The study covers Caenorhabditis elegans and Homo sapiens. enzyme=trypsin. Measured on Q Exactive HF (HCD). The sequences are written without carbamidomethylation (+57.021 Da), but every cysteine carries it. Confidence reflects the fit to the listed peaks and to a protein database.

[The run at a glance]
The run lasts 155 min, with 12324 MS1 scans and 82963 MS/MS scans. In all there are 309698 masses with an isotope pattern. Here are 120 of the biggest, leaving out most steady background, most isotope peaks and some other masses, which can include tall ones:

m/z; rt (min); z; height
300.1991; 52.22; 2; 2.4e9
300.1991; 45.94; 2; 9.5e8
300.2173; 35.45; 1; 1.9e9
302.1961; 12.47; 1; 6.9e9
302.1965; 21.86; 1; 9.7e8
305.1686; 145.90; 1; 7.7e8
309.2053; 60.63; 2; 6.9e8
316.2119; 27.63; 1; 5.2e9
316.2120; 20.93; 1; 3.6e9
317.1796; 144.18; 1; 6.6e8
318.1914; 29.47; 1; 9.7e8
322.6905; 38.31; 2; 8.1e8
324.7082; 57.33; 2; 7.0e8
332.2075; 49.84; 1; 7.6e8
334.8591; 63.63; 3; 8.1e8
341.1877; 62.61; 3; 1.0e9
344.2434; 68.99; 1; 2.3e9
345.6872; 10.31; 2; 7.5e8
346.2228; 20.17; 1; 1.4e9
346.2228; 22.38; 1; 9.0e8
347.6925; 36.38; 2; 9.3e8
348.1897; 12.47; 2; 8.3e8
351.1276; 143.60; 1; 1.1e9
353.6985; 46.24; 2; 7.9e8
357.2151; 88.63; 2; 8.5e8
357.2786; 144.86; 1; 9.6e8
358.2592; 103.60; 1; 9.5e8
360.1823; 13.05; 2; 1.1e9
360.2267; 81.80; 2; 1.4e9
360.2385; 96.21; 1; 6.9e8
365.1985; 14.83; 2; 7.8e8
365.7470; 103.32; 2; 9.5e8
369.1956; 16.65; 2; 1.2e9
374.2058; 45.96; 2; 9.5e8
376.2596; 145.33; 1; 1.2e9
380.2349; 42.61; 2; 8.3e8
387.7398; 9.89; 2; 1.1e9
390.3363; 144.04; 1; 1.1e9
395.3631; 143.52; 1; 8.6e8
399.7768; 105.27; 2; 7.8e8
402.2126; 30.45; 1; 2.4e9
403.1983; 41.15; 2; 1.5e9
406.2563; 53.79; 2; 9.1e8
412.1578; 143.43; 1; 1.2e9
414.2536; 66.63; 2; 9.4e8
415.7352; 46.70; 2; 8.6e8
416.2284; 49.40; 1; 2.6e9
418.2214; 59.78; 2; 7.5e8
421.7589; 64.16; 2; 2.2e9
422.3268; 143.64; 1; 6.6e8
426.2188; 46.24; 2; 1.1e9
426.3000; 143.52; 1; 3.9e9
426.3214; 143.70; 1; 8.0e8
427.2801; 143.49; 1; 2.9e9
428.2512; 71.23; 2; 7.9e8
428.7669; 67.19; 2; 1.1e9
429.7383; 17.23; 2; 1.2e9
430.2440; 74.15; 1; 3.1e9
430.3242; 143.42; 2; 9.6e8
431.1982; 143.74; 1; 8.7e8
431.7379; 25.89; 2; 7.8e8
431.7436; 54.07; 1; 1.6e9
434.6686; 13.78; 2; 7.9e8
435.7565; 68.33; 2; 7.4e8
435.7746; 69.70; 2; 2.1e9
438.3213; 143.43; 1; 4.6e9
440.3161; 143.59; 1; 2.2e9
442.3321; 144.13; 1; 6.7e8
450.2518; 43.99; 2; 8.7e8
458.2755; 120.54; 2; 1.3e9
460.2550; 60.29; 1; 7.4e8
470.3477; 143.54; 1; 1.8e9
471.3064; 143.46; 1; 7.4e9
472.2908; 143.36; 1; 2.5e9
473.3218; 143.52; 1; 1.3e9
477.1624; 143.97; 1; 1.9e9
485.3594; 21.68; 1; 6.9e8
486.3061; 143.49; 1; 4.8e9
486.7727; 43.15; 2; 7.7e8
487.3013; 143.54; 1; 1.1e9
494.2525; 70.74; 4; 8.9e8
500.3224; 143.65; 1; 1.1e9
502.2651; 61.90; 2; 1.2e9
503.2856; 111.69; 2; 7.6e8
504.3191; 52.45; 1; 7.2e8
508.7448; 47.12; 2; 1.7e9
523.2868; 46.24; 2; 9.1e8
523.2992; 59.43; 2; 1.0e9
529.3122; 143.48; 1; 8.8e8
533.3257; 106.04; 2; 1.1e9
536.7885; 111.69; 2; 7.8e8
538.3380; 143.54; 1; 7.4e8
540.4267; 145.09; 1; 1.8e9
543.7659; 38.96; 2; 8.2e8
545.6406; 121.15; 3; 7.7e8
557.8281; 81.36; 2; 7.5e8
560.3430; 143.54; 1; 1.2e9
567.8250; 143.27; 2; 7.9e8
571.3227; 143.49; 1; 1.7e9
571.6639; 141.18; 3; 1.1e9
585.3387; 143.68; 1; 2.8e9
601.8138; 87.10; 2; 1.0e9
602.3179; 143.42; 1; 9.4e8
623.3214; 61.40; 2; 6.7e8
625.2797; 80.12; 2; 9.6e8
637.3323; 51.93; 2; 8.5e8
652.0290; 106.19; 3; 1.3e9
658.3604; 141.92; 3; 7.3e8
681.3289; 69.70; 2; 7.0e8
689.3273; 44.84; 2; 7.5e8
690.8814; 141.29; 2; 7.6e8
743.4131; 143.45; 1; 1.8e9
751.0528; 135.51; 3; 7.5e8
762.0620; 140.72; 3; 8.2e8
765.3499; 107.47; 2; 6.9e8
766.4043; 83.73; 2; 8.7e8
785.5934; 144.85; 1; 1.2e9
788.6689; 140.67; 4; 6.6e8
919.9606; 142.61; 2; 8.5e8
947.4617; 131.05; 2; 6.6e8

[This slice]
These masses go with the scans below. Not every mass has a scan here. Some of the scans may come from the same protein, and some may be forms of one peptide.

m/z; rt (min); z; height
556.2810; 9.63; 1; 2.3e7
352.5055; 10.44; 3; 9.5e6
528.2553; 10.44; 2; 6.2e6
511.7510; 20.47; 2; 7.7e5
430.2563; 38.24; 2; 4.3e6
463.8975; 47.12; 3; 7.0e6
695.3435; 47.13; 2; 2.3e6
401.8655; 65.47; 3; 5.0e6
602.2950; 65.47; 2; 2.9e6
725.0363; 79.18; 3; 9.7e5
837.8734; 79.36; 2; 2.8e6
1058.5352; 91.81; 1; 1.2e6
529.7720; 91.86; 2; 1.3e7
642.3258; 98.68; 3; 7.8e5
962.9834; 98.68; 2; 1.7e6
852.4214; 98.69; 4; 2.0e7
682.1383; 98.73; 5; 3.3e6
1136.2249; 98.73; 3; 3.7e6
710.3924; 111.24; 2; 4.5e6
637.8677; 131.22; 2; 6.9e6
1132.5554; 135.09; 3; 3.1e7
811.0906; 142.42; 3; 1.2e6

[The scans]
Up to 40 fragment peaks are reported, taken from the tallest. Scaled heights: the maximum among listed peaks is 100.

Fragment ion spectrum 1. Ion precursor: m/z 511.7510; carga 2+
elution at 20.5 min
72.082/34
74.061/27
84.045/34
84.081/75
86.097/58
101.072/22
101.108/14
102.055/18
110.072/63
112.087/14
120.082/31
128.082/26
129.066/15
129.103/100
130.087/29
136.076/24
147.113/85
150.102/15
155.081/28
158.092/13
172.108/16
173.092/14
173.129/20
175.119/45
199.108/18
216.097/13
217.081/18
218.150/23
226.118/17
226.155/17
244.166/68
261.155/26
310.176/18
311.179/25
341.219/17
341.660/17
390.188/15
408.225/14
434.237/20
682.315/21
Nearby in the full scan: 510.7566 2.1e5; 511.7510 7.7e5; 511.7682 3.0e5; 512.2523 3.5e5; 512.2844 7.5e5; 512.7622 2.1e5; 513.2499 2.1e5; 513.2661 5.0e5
Annotated peaks: 74.061 = imm. T, 84.045 = imm. E-H2O, 84.081 = imm. K-NH3, 101.072 = a1, 101.108 = imm. K, 102.055 = imm. E, 120.082 = imm. F, 129.103 = y1-H2O, 130.087 = y1-NH3, 147.113 = y1, 172.108 = a2, 261.155 = y2, 408.225 = y3
Proposed sequence: QATNAEFNK (prob. 0.60)

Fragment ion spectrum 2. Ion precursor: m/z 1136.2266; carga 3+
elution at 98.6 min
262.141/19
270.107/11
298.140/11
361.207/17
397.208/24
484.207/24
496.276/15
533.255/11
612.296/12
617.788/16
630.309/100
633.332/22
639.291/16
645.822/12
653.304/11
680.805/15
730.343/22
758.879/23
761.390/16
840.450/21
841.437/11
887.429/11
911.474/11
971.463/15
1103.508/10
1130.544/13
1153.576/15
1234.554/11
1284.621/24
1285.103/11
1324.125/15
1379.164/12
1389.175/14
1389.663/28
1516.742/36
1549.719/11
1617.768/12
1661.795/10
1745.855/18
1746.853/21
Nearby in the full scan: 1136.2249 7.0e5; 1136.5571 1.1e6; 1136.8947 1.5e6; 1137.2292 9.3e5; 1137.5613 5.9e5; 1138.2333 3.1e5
Annotated peaks: 262.141 = y2, 270.107 = int(PGD), 298.140 = int(PEA), 361.207 = y3, 397.208 = b4, 496.276 = b5, 533.255 = y5, 612.296 = y6-H2O, 617.788 = b12^2, 630.309 = y6, 633.332 = b6, 645.822 = y13^2, 653.304 = b13^2, 730.343 = b15-H2O^2, 758.879 = y15^2, 761.390 = b7, 840.450 = y8, 911.474 = y9, 1130.544 = parent-NH3^3, 1153.576 = y12, 1234.554 = b12, 1324.125 = b28-NH3^2, 1379.164 = y29-NH3^2, 1389.175 = b29^2, 1516.742 = y15, 1617.768 = y16, 1661.795 = b17, 1745.855 = y18, 1746.853 = y18 isotope
Proposed sequence: VPEAVHQGTDEAAATAIGATPEHGANAPLPGDVDK (prob. 0.99)

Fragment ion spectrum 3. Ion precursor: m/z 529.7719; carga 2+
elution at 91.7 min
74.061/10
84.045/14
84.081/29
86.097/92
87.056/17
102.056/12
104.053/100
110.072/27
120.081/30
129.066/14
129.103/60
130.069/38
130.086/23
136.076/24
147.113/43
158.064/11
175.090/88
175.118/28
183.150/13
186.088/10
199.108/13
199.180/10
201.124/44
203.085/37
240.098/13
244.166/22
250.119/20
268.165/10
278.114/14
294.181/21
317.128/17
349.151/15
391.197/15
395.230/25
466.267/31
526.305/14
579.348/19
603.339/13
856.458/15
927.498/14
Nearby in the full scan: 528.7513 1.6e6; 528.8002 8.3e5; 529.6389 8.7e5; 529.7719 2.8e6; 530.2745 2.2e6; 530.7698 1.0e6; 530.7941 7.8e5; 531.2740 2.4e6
Annotated peaks: 74.061 = imm. T, 84.081 = imm. K-NH3, 86.097 = imm. L/I, 87.056 = imm. N, 104.053 = imm. M, 120.081 = imm. F, 129.103 = y1-H2O, 130.086 = y1-NH3, 136.076 = imm. Y, 147.113 = y1, 175.090 = a2, 186.088 = int(AN), 203.085 = b2, 250.119 = int(NY-CO), 278.114 = int(NY), 294.181 = y2, 317.128 = b3, 349.151 = int(ANY), 391.197 = int(NYI), 395.230 = y3, 466.267 = y4, 579.348 = y5, 856.458 = y7, 927.498 = y8
Proposed sequence: MANYIATFK (prob. 0.99)

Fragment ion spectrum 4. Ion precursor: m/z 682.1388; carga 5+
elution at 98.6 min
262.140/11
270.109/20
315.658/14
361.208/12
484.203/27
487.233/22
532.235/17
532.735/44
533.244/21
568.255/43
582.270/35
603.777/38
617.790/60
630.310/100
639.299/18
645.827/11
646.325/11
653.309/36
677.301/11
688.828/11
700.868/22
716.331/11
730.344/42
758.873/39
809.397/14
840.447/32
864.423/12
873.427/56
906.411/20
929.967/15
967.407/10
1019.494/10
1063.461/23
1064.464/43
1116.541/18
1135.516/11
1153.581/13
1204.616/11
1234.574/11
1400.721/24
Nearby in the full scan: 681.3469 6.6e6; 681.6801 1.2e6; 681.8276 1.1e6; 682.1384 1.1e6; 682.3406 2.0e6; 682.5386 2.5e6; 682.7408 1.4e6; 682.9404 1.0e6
Same neutral mass as scan 2, in a different charge state and at about the same time. Shared peaks include that scan's b13^2, y2, y3, y6, y8, y12, y13^2 and y15^2.
Annotated peaks: 262.140 = y2, 270.109 = int(PGD), 315.658 = y6^2, 361.208 = y3, 484.203 = int(PGDVD), 582.270 = b11^2, 617.790 = b12^2, 630.310 = y6, 645.827 = y13^2, 646.325 = y13^2 isotope, 653.309 = b13^2, 688.828 = b14^2, 730.344 = b15-H2O^2, 758.873 = y15^2, 809.397 = y16^2, 840.447 = y8, 864.423 = y18-H2O^2, 873.427 = y18^2, 929.967 = y19^2, 1153.581 = y12, 1234.574 = b12
Proposed sequence: VPEAVHQGTDEAAATAIGATPEHGANAPLPGDVDK (prob. 0.90)

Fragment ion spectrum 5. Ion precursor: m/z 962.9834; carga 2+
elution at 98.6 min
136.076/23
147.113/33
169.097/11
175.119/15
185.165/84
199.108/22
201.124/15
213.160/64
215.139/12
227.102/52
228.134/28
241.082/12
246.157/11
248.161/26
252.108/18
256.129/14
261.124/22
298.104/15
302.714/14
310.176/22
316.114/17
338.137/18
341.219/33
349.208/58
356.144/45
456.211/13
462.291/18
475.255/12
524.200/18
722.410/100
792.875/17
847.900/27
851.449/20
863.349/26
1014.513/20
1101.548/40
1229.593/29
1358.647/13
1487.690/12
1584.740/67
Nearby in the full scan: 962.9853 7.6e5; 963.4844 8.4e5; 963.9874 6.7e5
Annotated peaks: 136.076 = imm. Y, 147.113 = y1, 185.165 = a2, 199.108 = int(PE-CO), 213.160 = b2, 215.139 = int(IT), 227.102 = int(PE), 228.134 = int(VQ), 248.161 = y2, 261.124 = int(PY), 298.104 = int(EEG-H2O), 316.114 = int(EEG), 338.137 = int(PEE-H2O), 341.219 = b3, 349.208 = y3, 356.144 = int(PEE), 462.291 = y4, 475.255 = int(PYIT), 722.410 = y6, 792.875 = y14^2, 847.900 = y15-H2O^2, 851.449 = y7, 1014.513 = y8, 1101.548 = y9, 1229.593 = y11, 1358.647 = y12, 1487.690 = y13, 1584.740 = y14
Proposed sequence: IVQPEEGASYEPYITTK (prob. 0.99)

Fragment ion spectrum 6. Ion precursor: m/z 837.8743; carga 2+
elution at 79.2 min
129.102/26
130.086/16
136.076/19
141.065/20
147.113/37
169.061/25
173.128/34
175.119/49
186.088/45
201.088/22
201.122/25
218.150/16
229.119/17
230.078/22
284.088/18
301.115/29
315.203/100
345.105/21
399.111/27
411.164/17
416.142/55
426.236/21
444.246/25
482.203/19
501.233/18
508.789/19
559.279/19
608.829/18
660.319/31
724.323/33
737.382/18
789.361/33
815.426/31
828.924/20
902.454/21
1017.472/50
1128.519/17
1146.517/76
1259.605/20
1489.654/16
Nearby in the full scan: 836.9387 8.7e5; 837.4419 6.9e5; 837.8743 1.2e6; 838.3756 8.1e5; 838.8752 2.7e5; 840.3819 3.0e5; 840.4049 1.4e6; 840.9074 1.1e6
Annotated peaks: 129.102 = y1-H2O, 130.086 = y1-NH3, 147.113 = y1, 169.061 = b2-NH3, 186.088 = b2, 201.122 = y2-NH3, 218.150 = y2, 229.119 = int(DI), 230.078 = int(ND), 284.088 = b3-NH3, 301.115 = b3, 315.203 = y3, 345.105 = int(NDD), 399.111 = b4-NH3, 416.142 = b4, 426.236 = y4-H2O, 444.246 = y4, 559.279 = y5, 660.319 = y6, 789.361 = y7, 902.454 = y8, 1017.472 = y9, 1146.517 = y10, 1259.605 = y11, 1489.654 = y13
Proposed sequence: ANDDIEDLETDEPAK (prob. 0.99)

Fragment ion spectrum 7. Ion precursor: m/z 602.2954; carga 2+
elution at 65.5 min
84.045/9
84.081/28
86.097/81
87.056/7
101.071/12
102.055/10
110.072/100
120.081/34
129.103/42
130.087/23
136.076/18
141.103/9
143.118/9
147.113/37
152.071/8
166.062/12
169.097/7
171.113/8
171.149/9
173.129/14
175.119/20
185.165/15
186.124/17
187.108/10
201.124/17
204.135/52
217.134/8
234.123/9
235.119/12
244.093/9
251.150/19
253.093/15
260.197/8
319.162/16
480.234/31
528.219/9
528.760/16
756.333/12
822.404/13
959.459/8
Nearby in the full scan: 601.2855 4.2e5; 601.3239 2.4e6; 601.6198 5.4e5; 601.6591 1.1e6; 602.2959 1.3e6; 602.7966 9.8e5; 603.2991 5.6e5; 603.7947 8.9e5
Annotated peaks: 84.045 = imm. Q-NH3, 84.081 = imm. K-NH3, 86.097 = imm. L/I, 101.071 = imm. Q, 110.072 = imm. H, 120.081 = imm. F, 129.103 = y1-H2O, 130.087 = y1-NH3, 147.113 = y1, 186.124 = y2-H2O, 187.108 = y2-NH3, 204.135 = y2, 217.134 = a2, 235.119 = int(PH), 244.093 = int(DQ), 253.093 = int(HD), 319.162 = y3, 480.234 = y8^2, 528.219 = int(HDQF), 528.760 = y9^2, 822.404 = y7, 959.459 = y8
Proposed sequence: FPHDQFIDGK (prob. 0.99)

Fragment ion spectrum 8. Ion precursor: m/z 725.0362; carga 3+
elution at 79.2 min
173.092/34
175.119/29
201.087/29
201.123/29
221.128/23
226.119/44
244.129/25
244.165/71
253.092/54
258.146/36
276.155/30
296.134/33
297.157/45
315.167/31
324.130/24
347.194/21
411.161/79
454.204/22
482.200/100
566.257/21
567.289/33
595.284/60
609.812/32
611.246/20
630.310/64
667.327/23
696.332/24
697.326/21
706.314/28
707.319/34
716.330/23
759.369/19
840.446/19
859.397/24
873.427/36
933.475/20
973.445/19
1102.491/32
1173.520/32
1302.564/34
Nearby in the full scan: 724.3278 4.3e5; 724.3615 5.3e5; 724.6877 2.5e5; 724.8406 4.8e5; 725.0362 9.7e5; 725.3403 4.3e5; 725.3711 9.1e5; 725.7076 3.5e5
Against scan 4, this peptide measures about 1233.57 Da lighter. Shared peaks include scan 4's y6, y8 and y18^2.
Annotated peaks: 226.119 = b3-H2O, 244.129 = b3, 297.157 = b4-H2O, 315.167 = b4, 324.130 = int(EHG), 630.310 = y6, 667.327 = b15^2, 840.446 = y8, 873.427 = y18^2
Proposed sequence: AATAIGATPEHGANAPLPGDVDK (prob. 0.60)

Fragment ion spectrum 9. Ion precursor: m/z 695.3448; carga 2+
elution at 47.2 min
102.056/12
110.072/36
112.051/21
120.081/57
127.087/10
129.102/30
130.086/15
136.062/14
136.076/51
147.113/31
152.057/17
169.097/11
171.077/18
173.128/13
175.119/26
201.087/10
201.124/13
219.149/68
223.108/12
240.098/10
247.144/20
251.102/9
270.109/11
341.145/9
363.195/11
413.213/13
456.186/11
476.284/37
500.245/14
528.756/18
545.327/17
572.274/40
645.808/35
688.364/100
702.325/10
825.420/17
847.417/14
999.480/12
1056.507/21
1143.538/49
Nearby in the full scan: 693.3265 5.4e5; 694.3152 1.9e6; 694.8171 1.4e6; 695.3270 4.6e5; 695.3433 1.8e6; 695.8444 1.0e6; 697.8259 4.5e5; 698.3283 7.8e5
Annotated peaks: 110.072 = imm. H, 120.081 = imm. F, 173.128 = int(LS-CO), 175.119 = y1, 201.124 = int(LS), 219.149 = a2, 247.144 = b2, 363.195 = y3, 413.213 = y7^2, 476.284 = y4, 500.245 = y9^2, 528.756 = y10^2, 572.274 = y11^2, 645.808 = y12^2, 688.364 = y6, 702.325 = b7, 825.420 = y7, 999.480 = y9, 1056.507 = y10, 1143.538 = y11
Proposed sequence: VFSGSSHPDLSTR (prob. 0.99)

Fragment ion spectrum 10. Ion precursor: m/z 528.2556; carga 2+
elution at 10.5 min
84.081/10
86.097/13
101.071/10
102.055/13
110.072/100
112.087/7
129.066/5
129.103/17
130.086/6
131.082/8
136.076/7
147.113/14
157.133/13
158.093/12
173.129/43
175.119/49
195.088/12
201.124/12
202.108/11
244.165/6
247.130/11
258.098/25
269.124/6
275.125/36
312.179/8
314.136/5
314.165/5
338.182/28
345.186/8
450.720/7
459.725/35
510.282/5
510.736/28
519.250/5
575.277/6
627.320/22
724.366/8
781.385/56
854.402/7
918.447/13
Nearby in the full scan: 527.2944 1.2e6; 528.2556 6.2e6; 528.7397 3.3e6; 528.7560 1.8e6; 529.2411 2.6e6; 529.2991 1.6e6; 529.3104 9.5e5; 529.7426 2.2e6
Annotated peaks: 102.055 = imm. E, 110.072 = imm. H, 112.087 = imm. R-NH3, 136.076 = imm. Y, 158.093 = y1-NH3, 175.119 = y1, 195.088 = int(HG), 247.130 = a2, 275.125 = b2, 314.136 = b3-H2O, 338.182 = y2, 450.720 = y8-H2O^2, 459.725 = y8^2, 519.250 = parent-H2O^2, 724.366 = y6, 781.385 = y7, 918.447 = y8
Proposed sequence: HHGSVAEYR (prob. 0.99)

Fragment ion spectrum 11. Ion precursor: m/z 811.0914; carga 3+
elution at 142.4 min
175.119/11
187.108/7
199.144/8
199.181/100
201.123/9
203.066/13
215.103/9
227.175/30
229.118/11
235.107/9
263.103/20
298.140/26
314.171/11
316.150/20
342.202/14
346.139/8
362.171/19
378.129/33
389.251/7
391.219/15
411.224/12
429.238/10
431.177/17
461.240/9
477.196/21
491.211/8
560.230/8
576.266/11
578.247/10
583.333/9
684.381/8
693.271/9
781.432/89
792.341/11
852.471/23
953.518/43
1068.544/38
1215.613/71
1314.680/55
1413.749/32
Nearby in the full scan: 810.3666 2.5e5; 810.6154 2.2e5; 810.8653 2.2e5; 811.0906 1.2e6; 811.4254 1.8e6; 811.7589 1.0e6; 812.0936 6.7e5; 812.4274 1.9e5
Annotated peaks: 175.119 = y1, 187.108 = int(DV-CO), 199.144 = int(VV), 199.181 = a2, 201.123 = int(SL), 203.066 = int(DS), 215.103 = int(DV), 227.175 = b2, 229.118 = int(ID), 235.107 = int(DF-CO), 263.103 = int(DF), 298.140 = int(IDS-H2O), 314.171 = int(DVV), 316.150 = int(IDS), 342.202 = b3, 362.171 = int(FDV), 378.129 = int(DFD), 389.251 = y3, 391.219 = y7^2, 411.224 = b4-H2O, 429.238 = b4, 431.177 = int(DSLD), 461.240 = int(FDVV), 477.196 = int(DFDV), 491.211 = int(LDFD), 583.333 = y5, 684.381 = y6, 781.432 = y7, 852.471 = y8, 953.518 = y9, 1068.544 = y10, 1215.613 = y11, 1314.680 = y12, 1413.749 = y13
Proposed sequence: LIDSLDFDVVVFDTAPTGHTLR (prob. 0.99)

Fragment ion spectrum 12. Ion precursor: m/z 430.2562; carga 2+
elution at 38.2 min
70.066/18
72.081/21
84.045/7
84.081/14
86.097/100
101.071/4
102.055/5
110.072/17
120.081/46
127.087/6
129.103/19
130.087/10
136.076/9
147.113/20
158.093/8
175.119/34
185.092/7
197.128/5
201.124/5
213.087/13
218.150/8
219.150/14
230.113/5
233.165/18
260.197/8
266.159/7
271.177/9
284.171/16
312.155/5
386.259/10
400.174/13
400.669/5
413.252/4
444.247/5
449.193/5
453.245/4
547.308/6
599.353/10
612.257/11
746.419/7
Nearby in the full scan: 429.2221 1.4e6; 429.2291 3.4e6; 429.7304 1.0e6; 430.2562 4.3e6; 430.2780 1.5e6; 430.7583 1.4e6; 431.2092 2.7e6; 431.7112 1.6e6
Annotated peaks: 84.081 = imm. K-NH3, 86.097 = imm. L/I, 110.072 = imm. H, 120.081 = imm. F, 129.103 = y1-H2O, 130.087 = y1-NH3, 147.113 = y1, 233.165 = a2, 266.159 = y2-H2O, 284.171 = y2, 453.245 = int(TTIH), 599.353 = y5, 746.419 = y6
Proposed sequence: IFTTIHK (prob. 0.80)

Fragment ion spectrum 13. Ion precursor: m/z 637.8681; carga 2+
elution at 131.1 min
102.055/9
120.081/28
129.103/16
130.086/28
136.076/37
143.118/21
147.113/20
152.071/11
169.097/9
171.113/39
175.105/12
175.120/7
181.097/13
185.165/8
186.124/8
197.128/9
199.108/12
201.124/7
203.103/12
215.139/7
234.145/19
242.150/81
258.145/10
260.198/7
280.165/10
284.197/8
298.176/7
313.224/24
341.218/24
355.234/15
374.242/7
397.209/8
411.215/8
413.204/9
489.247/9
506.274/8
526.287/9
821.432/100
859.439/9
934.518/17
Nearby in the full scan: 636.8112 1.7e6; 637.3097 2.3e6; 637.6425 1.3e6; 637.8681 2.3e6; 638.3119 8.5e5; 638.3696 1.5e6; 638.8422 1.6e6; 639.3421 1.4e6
Annotated peaks: 120.081 = imm. F, 136.076 = imm. Y, 143.118 = a2, 169.097 = int(PA), 171.113 = b2, 175.120 = y1, 242.150 = b3, 284.197 = int(AVI), 313.224 = a4, 341.218 = b4, 355.234 = int(AAVI), 411.215 = y7^2, 489.247 = y4-NH3, 506.274 = y4, 821.432 = y7, 934.518 = y8
Proposed sequence: VAAVIPAFPYAR (prob. 0.99)

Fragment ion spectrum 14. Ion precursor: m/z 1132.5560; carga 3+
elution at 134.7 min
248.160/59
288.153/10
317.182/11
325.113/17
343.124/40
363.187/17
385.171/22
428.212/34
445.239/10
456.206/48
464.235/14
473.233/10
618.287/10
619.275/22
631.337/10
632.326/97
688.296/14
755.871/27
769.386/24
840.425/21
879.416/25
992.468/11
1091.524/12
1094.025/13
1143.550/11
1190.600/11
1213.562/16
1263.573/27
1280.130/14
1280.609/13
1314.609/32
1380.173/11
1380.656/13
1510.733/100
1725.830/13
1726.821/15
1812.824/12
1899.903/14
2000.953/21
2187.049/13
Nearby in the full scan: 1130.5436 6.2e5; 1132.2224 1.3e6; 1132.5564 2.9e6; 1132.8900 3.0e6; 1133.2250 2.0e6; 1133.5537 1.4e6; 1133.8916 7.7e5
Annotated peaks: none made
Proposed sequence: not identified

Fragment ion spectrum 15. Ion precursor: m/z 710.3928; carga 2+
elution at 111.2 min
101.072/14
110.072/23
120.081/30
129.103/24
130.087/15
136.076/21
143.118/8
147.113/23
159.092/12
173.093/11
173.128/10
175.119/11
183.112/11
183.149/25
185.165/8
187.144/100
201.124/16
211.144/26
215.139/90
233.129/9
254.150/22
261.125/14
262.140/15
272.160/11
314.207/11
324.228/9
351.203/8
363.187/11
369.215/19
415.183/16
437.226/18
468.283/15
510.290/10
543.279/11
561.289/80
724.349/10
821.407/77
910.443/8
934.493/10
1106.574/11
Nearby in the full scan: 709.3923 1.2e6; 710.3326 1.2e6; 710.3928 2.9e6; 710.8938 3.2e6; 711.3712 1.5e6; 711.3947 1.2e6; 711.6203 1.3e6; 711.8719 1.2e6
Annotated peaks: 129.103 = y1-H2O, 130.087 = y1-NH3, 136.076 = imm. Y, 147.113 = y1, 173.093 = int(TA), 173.128 = int(VT-CO), 183.112 = int(VT-H2O), 183.149 = int(IP-CO), 187.144 = a2, 201.124 = int(VT), 211.144 = int(IP), 215.139 = b2, 233.129 = int(PY-CO), 254.150 = int(VTA-H2O), 261.125 = int(PY), 262.140 = y2, 272.160 = int(VTA), 314.207 = b3, 363.187 = y3, 415.183 = int(PTTD), 468.283 = b5-H2O, 543.279 = y5-H2O, 561.289 = y5, 724.349 = y6, 821.407 = y7, 934.493 = y8, 1106.574 = y10
Proposed sequence: TLVTAIPYPTTDK (prob. 0.99)

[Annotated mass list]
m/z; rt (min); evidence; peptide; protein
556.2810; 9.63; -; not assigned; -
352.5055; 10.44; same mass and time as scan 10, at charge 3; HHGSVAEYR; gmpr-1
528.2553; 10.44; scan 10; HHGSVAEYR; gmpr-1
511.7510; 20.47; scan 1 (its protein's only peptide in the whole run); QATNAEFNK (uncertain); C50F4.6, if the peptide is right (rests on one peptide)
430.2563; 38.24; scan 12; IFTTIHK (uncertain); gmpr-1, if the peptide is right
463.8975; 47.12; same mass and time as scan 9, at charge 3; VFSGSSHPDLSTR; prps-1
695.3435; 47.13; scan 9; VFSGSSHPDLSTR; prps-1
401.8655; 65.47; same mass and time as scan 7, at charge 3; FPHDQFIDGK; alh-3
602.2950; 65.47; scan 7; FPHDQFIDGK; alh-3
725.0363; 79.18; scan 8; AATAIGATPEHGANAPLPGDVDK (uncertain); pyp-1, if the peptide is right
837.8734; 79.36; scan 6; ANDDIEDLETDEPAK; ctf-4
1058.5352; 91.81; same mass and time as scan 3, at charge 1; MANYIATFK; ent-2
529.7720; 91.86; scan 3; MANYIATFK; ent-2
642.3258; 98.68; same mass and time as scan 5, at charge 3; IVQPEEGASYEPYITTK; alh-3
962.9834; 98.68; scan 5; IVQPEEGASYEPYITTK; alh-3
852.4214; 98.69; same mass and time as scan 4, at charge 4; VPEAVHQGTDEAAATAIGATPEHGANAPLPGDVDK; pyp-1
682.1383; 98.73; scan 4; VPEAVHQGTDEAAATAIGATPEHGANAPLPGDVDK; pyp-1
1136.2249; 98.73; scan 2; VPEAVHQGTDEAAATAIGATPEHGANAPLPGDVDK; pyp-1
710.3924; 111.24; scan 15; TLVTAIPYPTTDK; VWFA domain-containing protein (Q22579)
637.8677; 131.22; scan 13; VAAVIPAFPYAR; prps-1
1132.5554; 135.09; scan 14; not assigned; -
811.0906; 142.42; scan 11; LIDSLDFDVVVFDTAPTGHTLR; asna-1

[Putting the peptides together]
- Scans 5 and 7: 2 peptides of 10-formyltetrahydrofolate dehydrogenase (alh-3, G5ECV9). These scans cover residues 197-213 and 426-435 of its 908 residues.
- Scans 9 and 13: 2 peptides of ribose-phosphate diphosphokinase (prps-1, Q6AHR3). These scans cover residues 133-145 and 212-223 of its 446 residues.